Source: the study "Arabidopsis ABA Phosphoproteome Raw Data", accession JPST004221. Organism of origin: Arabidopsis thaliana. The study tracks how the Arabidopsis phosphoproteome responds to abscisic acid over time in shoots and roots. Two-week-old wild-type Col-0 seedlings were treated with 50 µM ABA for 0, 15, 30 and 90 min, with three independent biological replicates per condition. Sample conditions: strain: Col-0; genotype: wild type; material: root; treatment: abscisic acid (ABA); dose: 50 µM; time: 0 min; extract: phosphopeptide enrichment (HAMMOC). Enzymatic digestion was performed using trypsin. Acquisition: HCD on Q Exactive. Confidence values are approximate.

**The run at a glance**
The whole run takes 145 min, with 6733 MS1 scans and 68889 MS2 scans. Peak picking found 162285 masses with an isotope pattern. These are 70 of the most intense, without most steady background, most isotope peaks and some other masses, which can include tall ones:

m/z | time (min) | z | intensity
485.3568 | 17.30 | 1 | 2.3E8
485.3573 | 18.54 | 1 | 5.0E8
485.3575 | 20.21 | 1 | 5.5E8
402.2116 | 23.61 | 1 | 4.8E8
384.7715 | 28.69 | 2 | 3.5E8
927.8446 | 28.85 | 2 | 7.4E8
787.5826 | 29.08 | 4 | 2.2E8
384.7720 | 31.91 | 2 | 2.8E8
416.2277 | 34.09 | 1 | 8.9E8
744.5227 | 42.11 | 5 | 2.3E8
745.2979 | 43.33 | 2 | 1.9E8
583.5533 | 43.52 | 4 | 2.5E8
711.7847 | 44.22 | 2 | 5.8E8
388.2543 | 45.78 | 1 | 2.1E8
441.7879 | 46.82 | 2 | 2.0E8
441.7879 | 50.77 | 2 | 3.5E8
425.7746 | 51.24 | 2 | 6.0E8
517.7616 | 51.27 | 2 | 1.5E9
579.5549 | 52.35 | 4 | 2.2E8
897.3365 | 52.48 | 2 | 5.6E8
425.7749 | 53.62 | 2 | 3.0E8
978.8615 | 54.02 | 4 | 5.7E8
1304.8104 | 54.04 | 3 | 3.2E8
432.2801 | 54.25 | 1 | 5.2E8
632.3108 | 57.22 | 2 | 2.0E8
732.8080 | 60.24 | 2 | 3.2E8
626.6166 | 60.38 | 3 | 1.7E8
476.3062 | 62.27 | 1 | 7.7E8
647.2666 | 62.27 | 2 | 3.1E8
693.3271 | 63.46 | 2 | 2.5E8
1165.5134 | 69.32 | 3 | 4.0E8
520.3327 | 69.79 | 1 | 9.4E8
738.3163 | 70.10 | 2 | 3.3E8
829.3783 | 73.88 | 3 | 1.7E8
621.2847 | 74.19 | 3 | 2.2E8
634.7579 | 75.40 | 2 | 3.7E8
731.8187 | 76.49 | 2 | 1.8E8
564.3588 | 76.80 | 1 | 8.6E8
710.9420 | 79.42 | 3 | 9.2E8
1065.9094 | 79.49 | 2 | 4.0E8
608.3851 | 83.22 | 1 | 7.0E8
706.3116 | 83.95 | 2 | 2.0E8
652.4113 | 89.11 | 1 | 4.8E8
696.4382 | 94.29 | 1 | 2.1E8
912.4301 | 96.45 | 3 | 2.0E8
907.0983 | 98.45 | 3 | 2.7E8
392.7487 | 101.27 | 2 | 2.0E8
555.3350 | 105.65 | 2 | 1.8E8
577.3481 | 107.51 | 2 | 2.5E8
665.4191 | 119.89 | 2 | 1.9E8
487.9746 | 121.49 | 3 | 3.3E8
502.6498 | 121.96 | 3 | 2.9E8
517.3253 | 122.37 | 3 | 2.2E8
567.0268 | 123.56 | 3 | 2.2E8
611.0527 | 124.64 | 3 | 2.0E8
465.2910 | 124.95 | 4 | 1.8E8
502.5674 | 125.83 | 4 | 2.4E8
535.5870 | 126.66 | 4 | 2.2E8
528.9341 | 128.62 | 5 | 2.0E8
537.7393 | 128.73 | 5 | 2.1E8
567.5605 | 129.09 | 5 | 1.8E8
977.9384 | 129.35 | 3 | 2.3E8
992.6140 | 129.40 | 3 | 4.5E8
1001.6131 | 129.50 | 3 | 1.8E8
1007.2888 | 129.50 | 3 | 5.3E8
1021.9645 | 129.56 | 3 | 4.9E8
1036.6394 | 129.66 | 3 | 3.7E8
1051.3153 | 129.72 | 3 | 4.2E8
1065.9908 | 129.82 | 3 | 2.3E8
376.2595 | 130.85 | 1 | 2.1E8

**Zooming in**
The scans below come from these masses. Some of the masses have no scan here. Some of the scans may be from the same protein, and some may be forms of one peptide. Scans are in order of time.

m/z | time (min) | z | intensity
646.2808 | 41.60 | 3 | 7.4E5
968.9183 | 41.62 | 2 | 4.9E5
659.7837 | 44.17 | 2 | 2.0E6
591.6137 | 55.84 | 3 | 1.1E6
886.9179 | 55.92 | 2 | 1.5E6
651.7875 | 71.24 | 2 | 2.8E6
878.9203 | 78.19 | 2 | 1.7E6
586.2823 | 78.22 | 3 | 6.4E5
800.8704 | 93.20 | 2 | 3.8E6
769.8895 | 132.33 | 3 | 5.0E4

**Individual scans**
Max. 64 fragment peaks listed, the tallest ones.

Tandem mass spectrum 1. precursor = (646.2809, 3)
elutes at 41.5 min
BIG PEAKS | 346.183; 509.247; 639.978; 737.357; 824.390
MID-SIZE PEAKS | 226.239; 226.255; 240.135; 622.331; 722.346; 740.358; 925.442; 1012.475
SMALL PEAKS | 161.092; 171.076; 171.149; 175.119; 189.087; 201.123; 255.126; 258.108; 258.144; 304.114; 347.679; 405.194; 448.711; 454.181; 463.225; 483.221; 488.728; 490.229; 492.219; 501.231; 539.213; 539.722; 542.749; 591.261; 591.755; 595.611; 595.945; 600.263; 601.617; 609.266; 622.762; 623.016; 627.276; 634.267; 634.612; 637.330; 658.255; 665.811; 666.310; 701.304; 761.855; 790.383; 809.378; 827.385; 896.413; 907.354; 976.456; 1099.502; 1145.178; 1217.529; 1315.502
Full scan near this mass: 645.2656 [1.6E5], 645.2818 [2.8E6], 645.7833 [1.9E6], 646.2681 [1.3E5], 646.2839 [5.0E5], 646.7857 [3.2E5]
Matched peaks: 175.119 [y1 +R] | 346.183 [y3 +GN] | 509.247 [y4 +Y] | 255.126 [y4^2+] | 622.331 [y5 +L] | 737.357 [y6 +D] | 824.390 [y7 +S] | 925.442 [y8 +T] | 463.225 [y8^2+] | 1012.475 [y9 +S] | 1099.502 [y10 +S] | 258.144 [b2 +EK] | 501.231 [b4 +DQ] | 1315.502 [b12] | 658.255 [b12^2+] | 492.219 [y4-NH3] | 240.135 [b2-H2O] | 483.221 [b4-H2O] | 627.276 [b6-H3PO4] | 740.358 [b7-H3PO4] | 827.385 [b8-H3PO4] | 907.354 [b8-H2O] | 454.181 [b8-H2O^2+] | 1217.529 [b12-H3PO4] | 609.266 [b12-H3PO4^2+] | 665.811 [b13-H3PO4^2+] | 161.092 [internal-ST-CO] | 171.076 [internal-ST-H2O] | 189.087 [internal-ST] | 201.123 [internal-IS] | 304.114 [internal-TSD] | 666.310 [b13-H3PO4^2+ isotope]
Top candidate: EKDQGS[Phospho]ISSTSDLYGNR
Confidence in the match: 0.95
Close rivals: none

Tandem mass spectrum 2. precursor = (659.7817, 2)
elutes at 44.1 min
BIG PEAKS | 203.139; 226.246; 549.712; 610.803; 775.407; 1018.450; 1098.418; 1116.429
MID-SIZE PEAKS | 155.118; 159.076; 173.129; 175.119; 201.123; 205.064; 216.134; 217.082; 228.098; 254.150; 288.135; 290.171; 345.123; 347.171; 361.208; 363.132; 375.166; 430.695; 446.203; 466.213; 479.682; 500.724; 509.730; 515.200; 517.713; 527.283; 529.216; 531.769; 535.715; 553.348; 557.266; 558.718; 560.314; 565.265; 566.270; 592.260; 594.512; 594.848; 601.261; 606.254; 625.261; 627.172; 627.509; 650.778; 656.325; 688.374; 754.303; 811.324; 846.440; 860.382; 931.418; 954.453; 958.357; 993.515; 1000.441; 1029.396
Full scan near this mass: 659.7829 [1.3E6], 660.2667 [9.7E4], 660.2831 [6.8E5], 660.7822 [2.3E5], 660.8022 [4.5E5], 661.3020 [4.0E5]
Matched peaks: 203.139 [y2 +IA] | 290.171 [y3 +S] | 361.208 [y4 +A] | 565.265 [y6 +GM[Oxidation]] | 216.134 [b2 +SK] | 625.261 [b5 +S[Phospho]EL] | 754.303 [b6 +E] | 811.324 [b7 +G] | 958.357 [b8 +M[Oxidation]] | 479.682 [b8^2+] | 1029.396 [b9 +A] | 515.200 [b9^2+] | 1116.429 [b10 +S] | 558.718 [b10^2+] | 527.283 [b5-H3PO4] | 656.325 [b6-H3PO4] | 860.382 [b8-H3PO4] | 430.695 [b8-H3PO4^2+] | 931.418 [b9-H3PO4] | 466.213 [b9-H3PO4^2+] | 1018.450 [b10-H3PO4] | 1098.418 [b10-H2O] | 509.730 [b10-H3PO4^2+] | 549.712 [b10-H2O^2+] | 566.270 [b11-H3PO4^2+] | 606.254 [b11-H2O^2+] | 650.778 [prec-H2O^2+] | 159.076 [internal-AS] | 173.129 [internal-SI-CO] | 201.123 [internal-SI] | 205.064 [internal-GM[Oxidation]] | 363.132 [internal-GM[Oxidation]AS]
Top candidate: SKS[Phospho]ELEGM[Oxidation]ASIA
Confidence in the match: 0.98
Close rivals: none

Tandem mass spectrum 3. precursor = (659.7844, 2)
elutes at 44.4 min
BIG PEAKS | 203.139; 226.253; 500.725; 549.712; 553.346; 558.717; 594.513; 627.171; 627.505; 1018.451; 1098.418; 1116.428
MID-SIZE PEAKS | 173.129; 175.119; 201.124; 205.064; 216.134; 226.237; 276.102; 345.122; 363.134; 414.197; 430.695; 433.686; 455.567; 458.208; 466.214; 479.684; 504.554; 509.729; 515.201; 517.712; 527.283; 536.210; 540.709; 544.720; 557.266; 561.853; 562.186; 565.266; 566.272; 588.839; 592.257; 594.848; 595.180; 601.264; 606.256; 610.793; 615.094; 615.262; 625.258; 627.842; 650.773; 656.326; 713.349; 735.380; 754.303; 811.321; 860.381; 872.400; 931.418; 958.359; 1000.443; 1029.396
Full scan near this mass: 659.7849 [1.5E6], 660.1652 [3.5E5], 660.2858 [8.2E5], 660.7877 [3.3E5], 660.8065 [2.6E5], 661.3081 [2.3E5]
The same precursor as scan 2 and at about the same time. The peaks in common include scan 2's b8, b8^2+, b9, b9^2+, b10, b10^2+, y2 and y6.
Matched peaks: 203.139 [y2 +IA] | 565.266 [y6] | 216.134 [b2 +SK] | 625.258 [b5 +S[Phospho]EL] | 754.303 [b6 +E] | 811.321 [b7 +G] | 958.359 [b8 +M[Oxidation]] | 479.684 [b8^2+] | 1029.396 [b9 +A] | 515.201 [b9^2+] | 1116.428 [b10 +S] | 558.717 [b10^2+] | 615.262 [b11^2+ +I] | 414.197 [b4-H3PO4] | 527.283 [b5-H3PO4] | 656.326 [b6-H3PO4] | 713.349 [b7-H3PO4] | 860.381 [b8-H3PO4] | 430.695 [b8-H3PO4^2+] | 931.418 [b9-H3PO4] | 466.214 [b9-H3PO4^2+] | 1018.451 [b10-H3PO4] | 1098.418 [b10-H2O] | 509.729 [b10-H3PO4^2+] | 549.712 [b10-H2O^2+] | 566.272 [b11-H3PO4^2+] | 606.256 [b11-H2O^2+] | 610.793 [prec-H3PO4^2+] | 650.773 [prec-H2O^2+] | 173.129 [internal-SI-CO] | 201.124 [internal-SI] | 205.064 [internal-GM[Oxidation]] | 276.102 [internal-GM[Oxidation]A] | 363.134 [internal-GM[Oxidation]AS]
Top candidate: SKS[Phospho]ELEGM[Oxidation]ASIA
Confidence in the match: 0.98
Close rivals: none

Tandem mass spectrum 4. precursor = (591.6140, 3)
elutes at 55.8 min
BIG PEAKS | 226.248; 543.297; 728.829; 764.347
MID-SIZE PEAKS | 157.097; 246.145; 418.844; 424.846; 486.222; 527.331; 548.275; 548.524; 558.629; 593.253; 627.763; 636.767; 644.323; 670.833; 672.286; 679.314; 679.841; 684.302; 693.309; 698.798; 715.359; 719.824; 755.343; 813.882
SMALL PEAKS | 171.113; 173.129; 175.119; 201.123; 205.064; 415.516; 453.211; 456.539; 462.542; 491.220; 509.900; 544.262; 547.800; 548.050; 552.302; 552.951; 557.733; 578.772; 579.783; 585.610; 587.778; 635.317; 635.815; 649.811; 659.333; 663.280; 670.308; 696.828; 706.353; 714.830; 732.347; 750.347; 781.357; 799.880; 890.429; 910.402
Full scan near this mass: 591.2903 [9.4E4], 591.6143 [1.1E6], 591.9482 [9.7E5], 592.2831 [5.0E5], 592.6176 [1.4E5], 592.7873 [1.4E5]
Matched peaks: 246.145 [y3 +VGA] | 781.357 [b6] | 910.402 [b7 +E] | 557.733 [b9^2+ +GM[Oxidation]] | 593.253 [b10^2+ +A] | 636.767 [b11^2+ +S] | 693.309 [b12^2+ +I] | 728.829 [b13^2+ +A] | 764.347 [b14^2+ +A] | 813.882 [b15^2+ +V] | 544.262 [b10-H3PO4^2+] | 587.778 [b11-H3PO4^2+] | 627.763 [b11-H2O^2+] | 644.323 [b12-H3PO4^2+] | 684.302 [b12-H2O^2+] | 679.841 [b13-H3PO4^2+] | 719.824 [b13-H2O^2+] | 715.359 [b14-H3PO4^2+] | 755.343 [b14-H2O^2+] | 585.610 [prec-H2O^3+] | 157.097 [internal-VG] | 171.113 [internal-AV] | 173.129 [internal-SI-CO] | 201.123 [internal-SI] | 205.064 [internal-GM[Oxidation]]
Top candidate: RSKS[Phospho]ELEGM[Oxidation]ASIAAVGA
Confidence in the match: 0.55
Close rivals: RS[Phospho]KSELEGM[Oxidation]ASIAAVGA (0.40)
Localization is not certain.

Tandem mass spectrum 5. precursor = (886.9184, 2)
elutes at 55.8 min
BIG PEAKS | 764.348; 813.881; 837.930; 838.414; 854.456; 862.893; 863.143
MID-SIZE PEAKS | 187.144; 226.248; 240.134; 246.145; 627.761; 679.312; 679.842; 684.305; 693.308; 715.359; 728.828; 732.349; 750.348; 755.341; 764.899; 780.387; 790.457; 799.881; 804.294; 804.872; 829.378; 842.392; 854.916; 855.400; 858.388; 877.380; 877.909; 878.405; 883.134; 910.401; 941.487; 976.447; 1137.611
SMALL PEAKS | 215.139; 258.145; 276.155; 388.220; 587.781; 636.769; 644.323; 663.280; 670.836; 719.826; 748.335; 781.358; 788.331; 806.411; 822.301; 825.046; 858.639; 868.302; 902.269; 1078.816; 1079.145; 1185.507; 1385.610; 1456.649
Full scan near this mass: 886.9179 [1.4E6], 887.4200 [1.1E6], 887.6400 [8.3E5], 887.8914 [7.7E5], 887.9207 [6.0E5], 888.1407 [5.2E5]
Matched peaks: 246.145 [y3 +VGA] | 388.220 [y5 +AA] | 806.411 [y9] | 781.358 [b6] | 910.401 [b7 +E] | 1185.507 [b10 +GM[Oxidation]A] | 636.769 [b11^2+ +S] | 1385.610 [b12 +I] | 693.308 [b12^2+] | 1456.649 [b13 +A] | 728.828 [b13^2+] | 764.348 [b14^2+ +A] | 813.881 [b15^2+ +V] | 842.392 [b16^2+ +G] | 587.781 [b11-H3PO4^2+] | 627.761 [b11-H2O^2+] | 644.323 [b12-H3PO4^2+] | 684.305 [b12-H2O^2+] | 679.842 [b13-H3PO4^2+] | 719.826 [b13-H2O^2+] | 715.359 [b14-H3PO4^2+] | 755.341 [b14-H2O^2+] | 764.899 [b15-H3PO4^2+] | 804.872 [b15-H2O^2+] | 837.930 [prec-H3PO4^2+] | 854.916 [prec-CH4SO^2+] | 877.909 [prec-H2O^2+] | 878.405 [prec-NH3^2+]
Top candidate: RSKS[Phospho]ELEGM[Oxidation]ASIAAVGA
Confidence in the match: 0.60
Close rivals: RS[Phospho]KSELEGM[Oxidation]ASIAAVGA (0.35)
Localization is not certain.

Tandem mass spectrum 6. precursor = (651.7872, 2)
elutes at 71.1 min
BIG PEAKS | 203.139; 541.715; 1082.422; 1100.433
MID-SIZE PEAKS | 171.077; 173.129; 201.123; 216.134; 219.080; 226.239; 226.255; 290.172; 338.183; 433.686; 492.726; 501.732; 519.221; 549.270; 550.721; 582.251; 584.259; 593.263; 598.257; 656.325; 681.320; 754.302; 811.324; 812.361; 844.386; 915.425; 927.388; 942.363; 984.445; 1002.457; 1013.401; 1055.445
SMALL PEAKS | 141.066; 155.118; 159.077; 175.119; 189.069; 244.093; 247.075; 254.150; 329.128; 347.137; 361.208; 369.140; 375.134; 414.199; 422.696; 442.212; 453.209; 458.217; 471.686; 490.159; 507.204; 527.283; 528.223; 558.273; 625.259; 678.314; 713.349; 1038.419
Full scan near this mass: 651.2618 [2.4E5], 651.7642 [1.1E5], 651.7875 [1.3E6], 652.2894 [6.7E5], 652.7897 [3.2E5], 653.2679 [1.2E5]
Compared with scan 2, the neutral mass is about 15.99 Da lighter. Shared peaks include that scan's b2, b5, b6, b7, y2, y3 and y4. Shifted by that mass, divided by the ion's charge: that scan's b8 to 942.363, b8^2+ to 471.686, b9 to 1013.401, b9^2+ to 507.204, b10 to 1100.433.
Matched peaks: 203.139 [y2 +IA] | 290.172 [y3 +S] | 361.208 [y4 +A] | 549.270 [y6 +GM] | 678.314 [y7 +E] | 216.134 [b2 +SK] | 625.259 [b5 +S[Phospho]EL] | 754.302 [b6 +E] | 811.324 [b7 +G] | 942.363 [b8 +M] | 471.686 [b8^2+] | 1013.401 [b9 +A] | 507.204 [b9^2+] | 1100.433 [b10 +S] | 550.721 [b10^2+] | 414.199 [b4-H3PO4] | 527.283 [b5-H3PO4] | 656.325 [b6-H3PO4] | 369.140 [b6-NH3^2+] | 713.349 [b7-H3PO4] | 844.386 [b8-H3PO4] | 422.696 [b8-H3PO4^2+] | 915.425 [b9-H3PO4] | 458.217 [b9-H3PO4^2+] | 1002.457 [b10-H3PO4] | 1082.422 [b10-H2O] | 501.732 [b10-H3PO4^2+] | 541.715 [b10-H2O^2+] | 558.273 [b11-H3PO4^2+] | 598.257 [b11-H2O^2+] | 141.066 [internal-AS-H2O] | 159.077 [internal-AS] | 173.129 [internal-SI-CO] | 189.069 [internal-GM] | 201.123 [internal-SI] | 347.137 [internal-GMAS]
Top candidate: SKS[Phospho]ELEGMASIA
Confidence in the match: 0.95
Close rivals: none

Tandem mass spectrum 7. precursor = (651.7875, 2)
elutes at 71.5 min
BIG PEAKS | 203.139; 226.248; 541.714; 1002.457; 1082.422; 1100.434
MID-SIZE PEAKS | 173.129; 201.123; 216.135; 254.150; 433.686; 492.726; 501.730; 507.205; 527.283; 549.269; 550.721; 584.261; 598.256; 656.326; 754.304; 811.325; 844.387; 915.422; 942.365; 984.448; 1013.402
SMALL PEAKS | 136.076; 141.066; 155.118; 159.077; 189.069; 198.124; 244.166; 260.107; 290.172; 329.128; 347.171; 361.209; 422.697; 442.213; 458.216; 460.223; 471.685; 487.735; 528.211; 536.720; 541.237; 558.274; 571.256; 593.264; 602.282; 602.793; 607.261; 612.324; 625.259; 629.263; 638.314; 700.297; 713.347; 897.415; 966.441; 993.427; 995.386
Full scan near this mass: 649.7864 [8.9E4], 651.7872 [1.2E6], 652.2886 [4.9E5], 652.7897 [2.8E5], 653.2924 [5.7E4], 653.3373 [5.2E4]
The same precursor as scan 6 and at about the same time. Shared peaks include that scan's b9, b9^2+, b10, b10^2+, y2, y3, y4 and y6.
Matched peaks: 203.139 [y2 +IA] | 290.172 [y3 +S] | 361.209 [y4 +A] | 549.269 [y6 +GM] | 216.135 [b2 +SK] | 625.259 [b5 +S[Phospho]EL] | 754.304 [b6 +E] | 811.325 [b7 +G] | 942.365 [b8 +M] | 471.685 [b8^2+] | 1013.402 [b9 +A] | 507.205 [b9^2+] | 1100.434 [b10 +S] | 550.721 [b10^2+] | 607.261 [b11^2+ +I] | 198.124 [b2-H2O] | 527.283 [b5-H3PO4] | 656.326 [b6-H3PO4] | 713.347 [b7-H3PO4] | 844.387 [b8-H3PO4] | 422.697 [b8-H3PO4^2+] | 915.422 [b9-H3PO4] | 995.386 [b9-H2O] | 458.216 [b9-H3PO4^2+] | 1002.457 [b10-H3PO4] | 1082.422 [b10-H2O] | 501.730 [b10-H3PO4^2+] | 541.714 [b10-H2O^2+] | 558.274 [b11-H3PO4^2+] | 598.256 [b11-H2O^2+] | 602.793 [prec-H3PO4^2+] | 141.066 [internal-AS-H2O] | 159.077 [internal-AS] | 173.129 [internal-SI-CO] | 189.069 [internal-GM] | 201.123 [internal-SI] | 260.107 [internal-GMA]
Top candidate: SKS[Phospho]ELEGMASIA
Confidence in the match: 0.95
Close rivals: S[Phospho]KSELEGMASIA (0.05)
Localization is not certain.

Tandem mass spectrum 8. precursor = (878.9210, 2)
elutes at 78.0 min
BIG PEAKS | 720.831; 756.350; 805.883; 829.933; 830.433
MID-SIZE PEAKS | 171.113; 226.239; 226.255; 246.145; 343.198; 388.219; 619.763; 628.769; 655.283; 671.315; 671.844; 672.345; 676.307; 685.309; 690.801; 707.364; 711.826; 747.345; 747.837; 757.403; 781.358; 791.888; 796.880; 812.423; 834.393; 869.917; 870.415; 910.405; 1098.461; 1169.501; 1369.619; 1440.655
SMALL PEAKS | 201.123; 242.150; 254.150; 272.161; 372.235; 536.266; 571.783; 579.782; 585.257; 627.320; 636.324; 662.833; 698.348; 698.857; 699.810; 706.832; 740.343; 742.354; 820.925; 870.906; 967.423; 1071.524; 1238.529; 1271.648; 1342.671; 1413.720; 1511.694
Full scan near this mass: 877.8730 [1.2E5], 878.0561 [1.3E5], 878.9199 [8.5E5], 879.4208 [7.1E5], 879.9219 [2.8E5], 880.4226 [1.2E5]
Matched peaks: 246.145 [y3 +VGA] | 388.219 [y5 +AA] | 372.235 [b3 +RSK] | 781.358 [b6 +S[Phospho]EL] | 910.405 [b7 +E] | 967.423 [b8 +G] | 1098.461 [b9 +M] | 1169.501 [b10 +A] | 585.257 [b10^2+] | 628.769 [b11^2+ +S] | 1369.619 [b12 +I] | 685.309 [b12^2+] | 1440.655 [b13 +A] | 720.831 [b13^2+] | 1511.694 [b14 +A] | 756.350 [b14^2+] | 805.883 [b15^2+ +V] | 834.393 [b16^2+ +G] | 812.423 [b7-H3PO4] | 1071.524 [b10-H3PO4] | 536.266 [b10-H3PO4^2+] | 1238.529 [b11-H2O] | 579.782 [b11-H3PO4^2+] | 619.763 [b11-H2O^2+] | 1271.648 [b12-H3PO4] | 636.324 [b12-H3PO4^2+] | 676.307 [b12-H2O^2+] | 1342.671 [b13-H3PO4] | 671.844 [b13-H3PO4^2+] | 711.826 [b13-H2O^2+] | 1413.720 [b14-H3PO4] | 707.364 [b14-H3PO4^2+] | 747.345 [b14-H2O^2+] | 747.837 [b14-NH3^2+] | 796.880 [b15-H2O^2+] | 829.933 [prec-H3PO4^2+] | 869.917 [prec-H2O^2+] | 171.113 [internal-AV] | 201.123 [internal-SI] | 242.150 [internal-AAV] | 254.150 [internal-ASI-H2O] | 272.161 [internal-ASI] | 343.198 [internal-ASIA] | 672.345 [b13-H3PO4^2+ isotope] | 830.433 [prec-H3PO4^2+ isotope] | 870.415 [prec-H2O^2+ isotope]
Top candidate: RSKS[Phospho]ELEGMASIAAVGA
Confidence in the match: 0.95
Close rivals: RS[Phospho]KSELEGMASIAAVGA (0.05)
Localization is not certain.

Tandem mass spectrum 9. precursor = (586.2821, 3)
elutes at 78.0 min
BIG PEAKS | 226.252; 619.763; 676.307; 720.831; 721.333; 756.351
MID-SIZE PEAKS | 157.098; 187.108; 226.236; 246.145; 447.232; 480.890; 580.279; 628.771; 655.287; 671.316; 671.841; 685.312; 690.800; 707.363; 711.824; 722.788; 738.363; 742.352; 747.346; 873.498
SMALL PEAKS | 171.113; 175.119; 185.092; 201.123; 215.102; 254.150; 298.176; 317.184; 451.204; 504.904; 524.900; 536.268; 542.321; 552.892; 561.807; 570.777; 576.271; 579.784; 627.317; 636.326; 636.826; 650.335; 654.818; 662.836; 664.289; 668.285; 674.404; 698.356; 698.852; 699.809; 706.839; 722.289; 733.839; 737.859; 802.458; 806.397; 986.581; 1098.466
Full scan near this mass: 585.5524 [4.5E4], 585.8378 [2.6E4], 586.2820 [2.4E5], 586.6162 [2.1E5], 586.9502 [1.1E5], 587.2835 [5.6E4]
Matched peaks: 246.145 [y3 +VGA] | 317.184 [y4 +A] | 1098.466 [b9] | 628.771 [b11^2+ +AS] | 685.312 [b12^2+ +I] | 720.831 [b13^2+ +A] | 756.351 [b14^2+ +A] | 536.268 [b10-H3PO4^2+] | 579.784 [b11-H3PO4^2+] | 619.763 [b11-H2O^2+] | 636.326 [b12-H3PO4^2+] | 676.307 [b12-H2O^2+] | 671.841 [b13-H3PO4^2+] | 711.824 [b13-H2O^2+] | 707.363 [b14-H3PO4^2+] | 747.346 [b14-H2O^2+] | 580.279 [prec-H2O^3+] | 157.098 [internal-VG] | 171.113 [internal-AV] | 201.123 [internal-SI] | 636.826 [b12-H3PO4^2+ isotope] | 721.333 [b13^2+ isotope]
Top candidate: RS[Phospho]KSELEGMASIAAVGA
Confidence in the match: 0.45
Close rivals: RSKS[Phospho]ELEGMASIAAVGA (0.45)
Localization is not certain.

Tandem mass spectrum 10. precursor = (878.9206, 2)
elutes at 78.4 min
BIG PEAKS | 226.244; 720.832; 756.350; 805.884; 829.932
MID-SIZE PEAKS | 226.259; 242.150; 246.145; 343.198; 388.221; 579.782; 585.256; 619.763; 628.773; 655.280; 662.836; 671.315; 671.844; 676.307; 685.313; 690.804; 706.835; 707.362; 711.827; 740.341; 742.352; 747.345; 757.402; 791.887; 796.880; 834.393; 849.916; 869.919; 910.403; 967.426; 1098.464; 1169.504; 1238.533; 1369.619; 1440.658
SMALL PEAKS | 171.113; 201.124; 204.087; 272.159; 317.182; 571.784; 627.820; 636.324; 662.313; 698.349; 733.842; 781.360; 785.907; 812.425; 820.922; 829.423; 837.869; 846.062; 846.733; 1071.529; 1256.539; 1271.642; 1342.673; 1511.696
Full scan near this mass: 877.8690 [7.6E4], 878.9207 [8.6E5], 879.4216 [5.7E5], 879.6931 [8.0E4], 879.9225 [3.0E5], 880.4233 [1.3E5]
The same precursor as scan 8 and at about the same time. Shared peaks include scan 8's b13, b13^2+, b14, b14^2+, b15^2+, b16^2+, y3 and y5.
Matched peaks: 246.145 [y3 +VGA] | 317.182 [y4 +A] | 388.221 [y5 +A] | 781.360 [b6] | 910.403 [b7 +E] | 967.426 [b8 +G] | 1098.464 [b9 +M] | 1169.504 [b10 +A] | 585.256 [b10^2+] | 1256.539 [b11 +S] | 628.773 [b11^2+] | 1369.619 [b12 +I] | 685.313 [b12^2+] | 1440.658 [b13 +A] | 720.832 [b13^2+] | 1511.696 [b14 +A] | 756.350 [b14^2+] | 805.884 [b15^2+ +V] | 834.393 [b16^2+ +G] | 829.423 [y10-H2O] | 812.425 [b7-H3PO4] | 1071.529 [b10-H3PO4] | 1238.533 [b11-H2O] | 579.782 [b11-H3PO4^2+] | 619.763 [b11-H2O^2+] | 1271.642 [b12-H3PO4] | 636.324 [b12-H3PO4^2+] | 676.307 [b12-H2O^2+] | 1342.673 [b13-H3PO4] | 671.844 [b13-H3PO4^2+] | 711.827 [b13-H2O^2+] | 707.362 [b14-H3PO4^2+] | 747.345 [b14-H2O^2+] | 796.880 [b15-H2O^2+] | 829.932 [prec-H3PO4^2+] | 869.919 [prec-H2O^2+] | 171.113 [internal-AV] | 201.124 [internal-SI] | 242.150 [internal-AAV] | 272.159 [internal-ASI] | 343.198 [internal-ASIA]
Top candidate: RSKS[Phospho]ELEGMASIAAVGA
Confidence in the match: 0.60
Close rivals: RS[Phospho]KSELEGMASIAAVGA (0.35)
Localization is not certain.

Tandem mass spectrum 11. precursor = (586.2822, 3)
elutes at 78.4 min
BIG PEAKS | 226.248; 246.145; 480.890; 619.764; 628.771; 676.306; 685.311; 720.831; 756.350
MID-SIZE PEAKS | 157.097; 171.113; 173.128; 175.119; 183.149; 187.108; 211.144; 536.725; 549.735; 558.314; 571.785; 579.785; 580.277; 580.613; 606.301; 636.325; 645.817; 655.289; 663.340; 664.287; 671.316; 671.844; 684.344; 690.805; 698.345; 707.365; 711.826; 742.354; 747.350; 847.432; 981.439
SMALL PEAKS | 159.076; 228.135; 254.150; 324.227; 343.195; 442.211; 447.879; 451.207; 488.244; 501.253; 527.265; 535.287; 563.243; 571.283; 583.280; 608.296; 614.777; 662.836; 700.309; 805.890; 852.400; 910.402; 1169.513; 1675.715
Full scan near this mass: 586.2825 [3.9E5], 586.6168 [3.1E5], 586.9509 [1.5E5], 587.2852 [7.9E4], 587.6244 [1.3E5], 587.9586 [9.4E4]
The same neutral mass as scan 8, in a different charge state and at about the same time. The peaks in common include that scan's b7, b10, b11^2+, b12^2+, b13^2+, b14^2+, b15^2+ and y3.
Matched peaks: 246.145 [y3 +VGA] | 847.432 [y10] | 910.402 [b7] | 549.735 [b9^2+ +GM] | 1169.513 [b10 +A] | 628.771 [b11^2+ +S] | 685.311 [b12^2+ +I] | 720.831 [b13^2+ +A] | 756.350 [b14^2+ +A] | 805.890 [b15^2+ +V] | 228.135 [y3-H2O] | 579.785 [b11-H3PO4^2+] | 619.764 [b11-H2O^2+] | 636.325 [b12-H3PO4^2+] | 676.306 [b12-H2O^2+] | 671.844 [b13-H3PO4^2+] | 711.826 [b13-H2O^2+] | 707.365 [b14-H3PO4^2+] | 747.350 [b14-H2O^2+] | 580.277 [prec-H2O^3+] | 157.097 [internal-VG] | 159.076 [internal-AS] | 171.113 [internal-AV] | 343.195 [internal-ASIA] | 580.613 [prec-H2O^3+ isotope]
Top candidate: RSKS[Phospho]ELEGMASIAAVGA
Confidence in the match: 0.55
Close rivals: RS[Phospho]KSELEGMASIAAVGA (0.40)
Localization is not certain.

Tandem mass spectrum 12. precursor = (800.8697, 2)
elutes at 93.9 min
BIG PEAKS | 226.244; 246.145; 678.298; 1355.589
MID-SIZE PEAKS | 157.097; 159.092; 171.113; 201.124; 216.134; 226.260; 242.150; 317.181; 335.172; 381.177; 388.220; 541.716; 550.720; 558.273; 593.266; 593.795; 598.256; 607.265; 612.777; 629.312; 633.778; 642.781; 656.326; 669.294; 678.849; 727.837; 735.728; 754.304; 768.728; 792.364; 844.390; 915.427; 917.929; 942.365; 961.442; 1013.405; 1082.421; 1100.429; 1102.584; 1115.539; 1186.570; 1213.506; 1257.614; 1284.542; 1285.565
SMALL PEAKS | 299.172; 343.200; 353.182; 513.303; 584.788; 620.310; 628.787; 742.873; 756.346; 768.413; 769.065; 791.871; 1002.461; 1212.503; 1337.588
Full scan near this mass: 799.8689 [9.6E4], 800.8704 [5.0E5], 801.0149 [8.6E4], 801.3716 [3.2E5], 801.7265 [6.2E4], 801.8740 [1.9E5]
Against scan 8, this peptide measures about 156.10 Da lighter. Shared peaks include scan 8's y3 and y5. Moved by the same mass, divided by the ion's charge: that scan's b3 to 216.134 (b2 here), b7 to 754.304 (b6 here), b9 to 942.365 (b8 here), b10 to 1013.405 (b9 here), b11^2+ to 550.720 (b10^2+ here).
Matched peaks: 246.145 [y3 +VGA] | 317.181 [y4 +A] | 388.220 [y5 +A] | 216.134 [b2 +SK] | 754.304 [b6] | 942.365 [b8 +GM] | 1013.405 [b9 +A] | 1100.429 [b10 +S] | 550.720 [b10^2+] | 1213.506 [b11 +I] | 607.265 [b11^2+] | 1284.542 [b12 +A] | 642.781 [b12^2+] | 1355.589 [b13 +A] | 678.298 [b13^2+] | 727.837 [b14^2+ +V] | 756.346 [b15^2+ +G] | 299.172 [y4-H2O] | 656.326 [b6-H3PO4] | 844.390 [b8-H3PO4] | 915.427 [b9-H3PO4] | 1002.461 [b10-H3PO4] | 1082.421 [b10-H2O] | 541.716 [b10-H2O^2+] | 1115.539 [b11-H3PO4] | 558.273 [b11-H3PO4^2+] | 598.256 [b11-H2O^2+] | 1186.570 [b12-H3PO4] | 593.795 [b12-H3PO4^2+] | 633.778 [b12-H2O^2+] | 1257.614 [b13-H3PO4] | 1337.588 [b13-H2O] | 629.312 [b13-H3PO4^2+] | 669.294 [b13-H2O^2+] | 678.849 [b14-H3PO4^2+] | 791.871 [prec-H2O^2+] | 792.364 [prec-NH3^2+] | 157.097 [internal-VG] | 171.113 [internal-AV] | 201.124 [internal-SI] | 242.150 [internal-AAV] | 343.200 [internal-ASIA]
Top candidate: SKS[Phospho]ELEGMASIAAVGA
Confidence in the match: 0.95
Close rivals: none

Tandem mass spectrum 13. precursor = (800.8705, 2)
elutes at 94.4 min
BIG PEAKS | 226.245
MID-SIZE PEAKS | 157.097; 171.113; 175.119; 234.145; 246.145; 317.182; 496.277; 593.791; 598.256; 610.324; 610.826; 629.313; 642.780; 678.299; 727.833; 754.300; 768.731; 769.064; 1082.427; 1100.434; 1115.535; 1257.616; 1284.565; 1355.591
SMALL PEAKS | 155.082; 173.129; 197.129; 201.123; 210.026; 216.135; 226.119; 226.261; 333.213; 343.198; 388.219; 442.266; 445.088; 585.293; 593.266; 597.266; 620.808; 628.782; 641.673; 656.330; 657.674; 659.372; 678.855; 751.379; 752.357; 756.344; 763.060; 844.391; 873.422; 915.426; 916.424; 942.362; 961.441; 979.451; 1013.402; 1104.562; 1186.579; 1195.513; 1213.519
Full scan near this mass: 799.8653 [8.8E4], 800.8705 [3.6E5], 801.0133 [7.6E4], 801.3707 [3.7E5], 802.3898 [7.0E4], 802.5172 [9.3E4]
Same precursor as scan 12 and at about the same time. Shared peaks include that scan's b12^2+, b13, b13^2+, b14^2+, b15^2+, y3, y4 and y5.
Matched peaks: 246.145 [y3 +VGA] | 317.182 [y4 +A] | 388.219 [y5 +A] | 659.372 [y8 +ASI] | 216.135 [b2 +SK] | 754.300 [b6] | 942.362 [b8 +GM] | 1013.402 [b9 +A] | 1100.434 [b10 +S] | 1213.519 [b11 +I] | 1284.565 [b12 +A] | 642.780 [b12^2+] | 1355.591 [b13 +A] | 678.299 [b13^2+] | 727.833 [b14^2+ +V] | 756.344 [b15^2+ +G] | 656.330 [b6-H3PO4] | 844.391 [b8-H3PO4] | 915.426 [b9-H3PO4] | 1082.427 [b10-H2O] | 1115.535 [b11-H3PO4] | 1195.513 [b11-H2O] | 598.256 [b11-H2O^2+] | 1186.579 [b12-H3PO4] | 593.791 [b12-H3PO4^2+] | 1257.616 [b13-H3PO4] | 629.313 [b13-H3PO4^2+] | 157.097 [internal-VG] | 171.113 [internal-AV] | 173.129 [internal-SI-CO] | 201.123 [internal-SI] | 343.198 [internal-ASIA] | 916.424 [b9-H3PO4 isotope]
Top candidate: SKS[Phospho]ELEGMASIAAVGA
Confidence in the match: 0.95
Close rivals: none

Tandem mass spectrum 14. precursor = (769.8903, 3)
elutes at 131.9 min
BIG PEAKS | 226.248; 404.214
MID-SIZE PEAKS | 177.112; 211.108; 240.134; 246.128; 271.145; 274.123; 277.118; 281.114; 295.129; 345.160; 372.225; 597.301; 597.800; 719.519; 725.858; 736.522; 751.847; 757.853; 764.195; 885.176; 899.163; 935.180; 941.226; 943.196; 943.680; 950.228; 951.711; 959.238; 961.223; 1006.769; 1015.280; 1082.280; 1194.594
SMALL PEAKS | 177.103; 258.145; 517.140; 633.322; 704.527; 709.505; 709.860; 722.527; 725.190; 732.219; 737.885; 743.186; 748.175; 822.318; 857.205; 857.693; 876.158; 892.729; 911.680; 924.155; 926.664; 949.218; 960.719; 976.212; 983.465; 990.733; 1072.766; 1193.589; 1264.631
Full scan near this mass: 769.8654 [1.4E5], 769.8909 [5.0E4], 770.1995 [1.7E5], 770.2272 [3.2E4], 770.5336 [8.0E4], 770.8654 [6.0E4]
Matched peaks: -
Top candidate: unknown

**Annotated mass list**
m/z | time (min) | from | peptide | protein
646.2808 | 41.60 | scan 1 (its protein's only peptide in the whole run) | EKDQGS[Phospho]ISSTSDLYGNR | YTH domain-containing family protein (Q9LVM8) (rests on one peptide)
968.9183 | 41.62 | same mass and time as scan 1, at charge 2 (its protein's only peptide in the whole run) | EKDQGS[Phospho]ISSTSDLYGNR | YTH domain-containing family protein (Q9LVM8) (rests on one peptide)
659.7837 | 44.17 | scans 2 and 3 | SKS[Phospho]ELEGM[Oxidation]ASIA | At2g32150/F22D22.10 (Q9SKY5)
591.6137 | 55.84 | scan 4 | RSKS[Phospho]ELEGM[Oxidation]ASIAAVGA (site uncertain) | At2g32150/F22D22.10 (Q9SKY5)
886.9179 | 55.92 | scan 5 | RSKS[Phospho]ELEGM[Oxidation]ASIAAVGA (site uncertain) | At2g32150/F22D22.10 (Q9SKY5)
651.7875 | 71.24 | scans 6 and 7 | SKS[Phospho]ELEGMASIA | At2g32150/F22D22.10 (Q9SKY5)
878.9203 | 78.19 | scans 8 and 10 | RSKS[Phospho]ELEGMASIAAVGA (site uncertain) | At2g32150/F22D22.10 (Q9SKY5)
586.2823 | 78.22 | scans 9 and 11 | RSKS[Phospho]ELEGMASIAAVGA (site uncertain) | At2g32150/F22D22.10 (Q9SKY5)
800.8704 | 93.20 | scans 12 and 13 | SKS[Phospho]ELEGMASIAAVGA | At2g32150/F22D22.10 (Q9SKY5)
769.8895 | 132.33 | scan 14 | unknown | -

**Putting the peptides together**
- Scans 2, 3, 4, 5, 6, 7, 8, 9, 10, 11, 12 and 13: 3 peptides of At2g32150/F22D22.10 (At2g32150, Q9SKY5). These scans cover residues 247-263 of its 263 residues.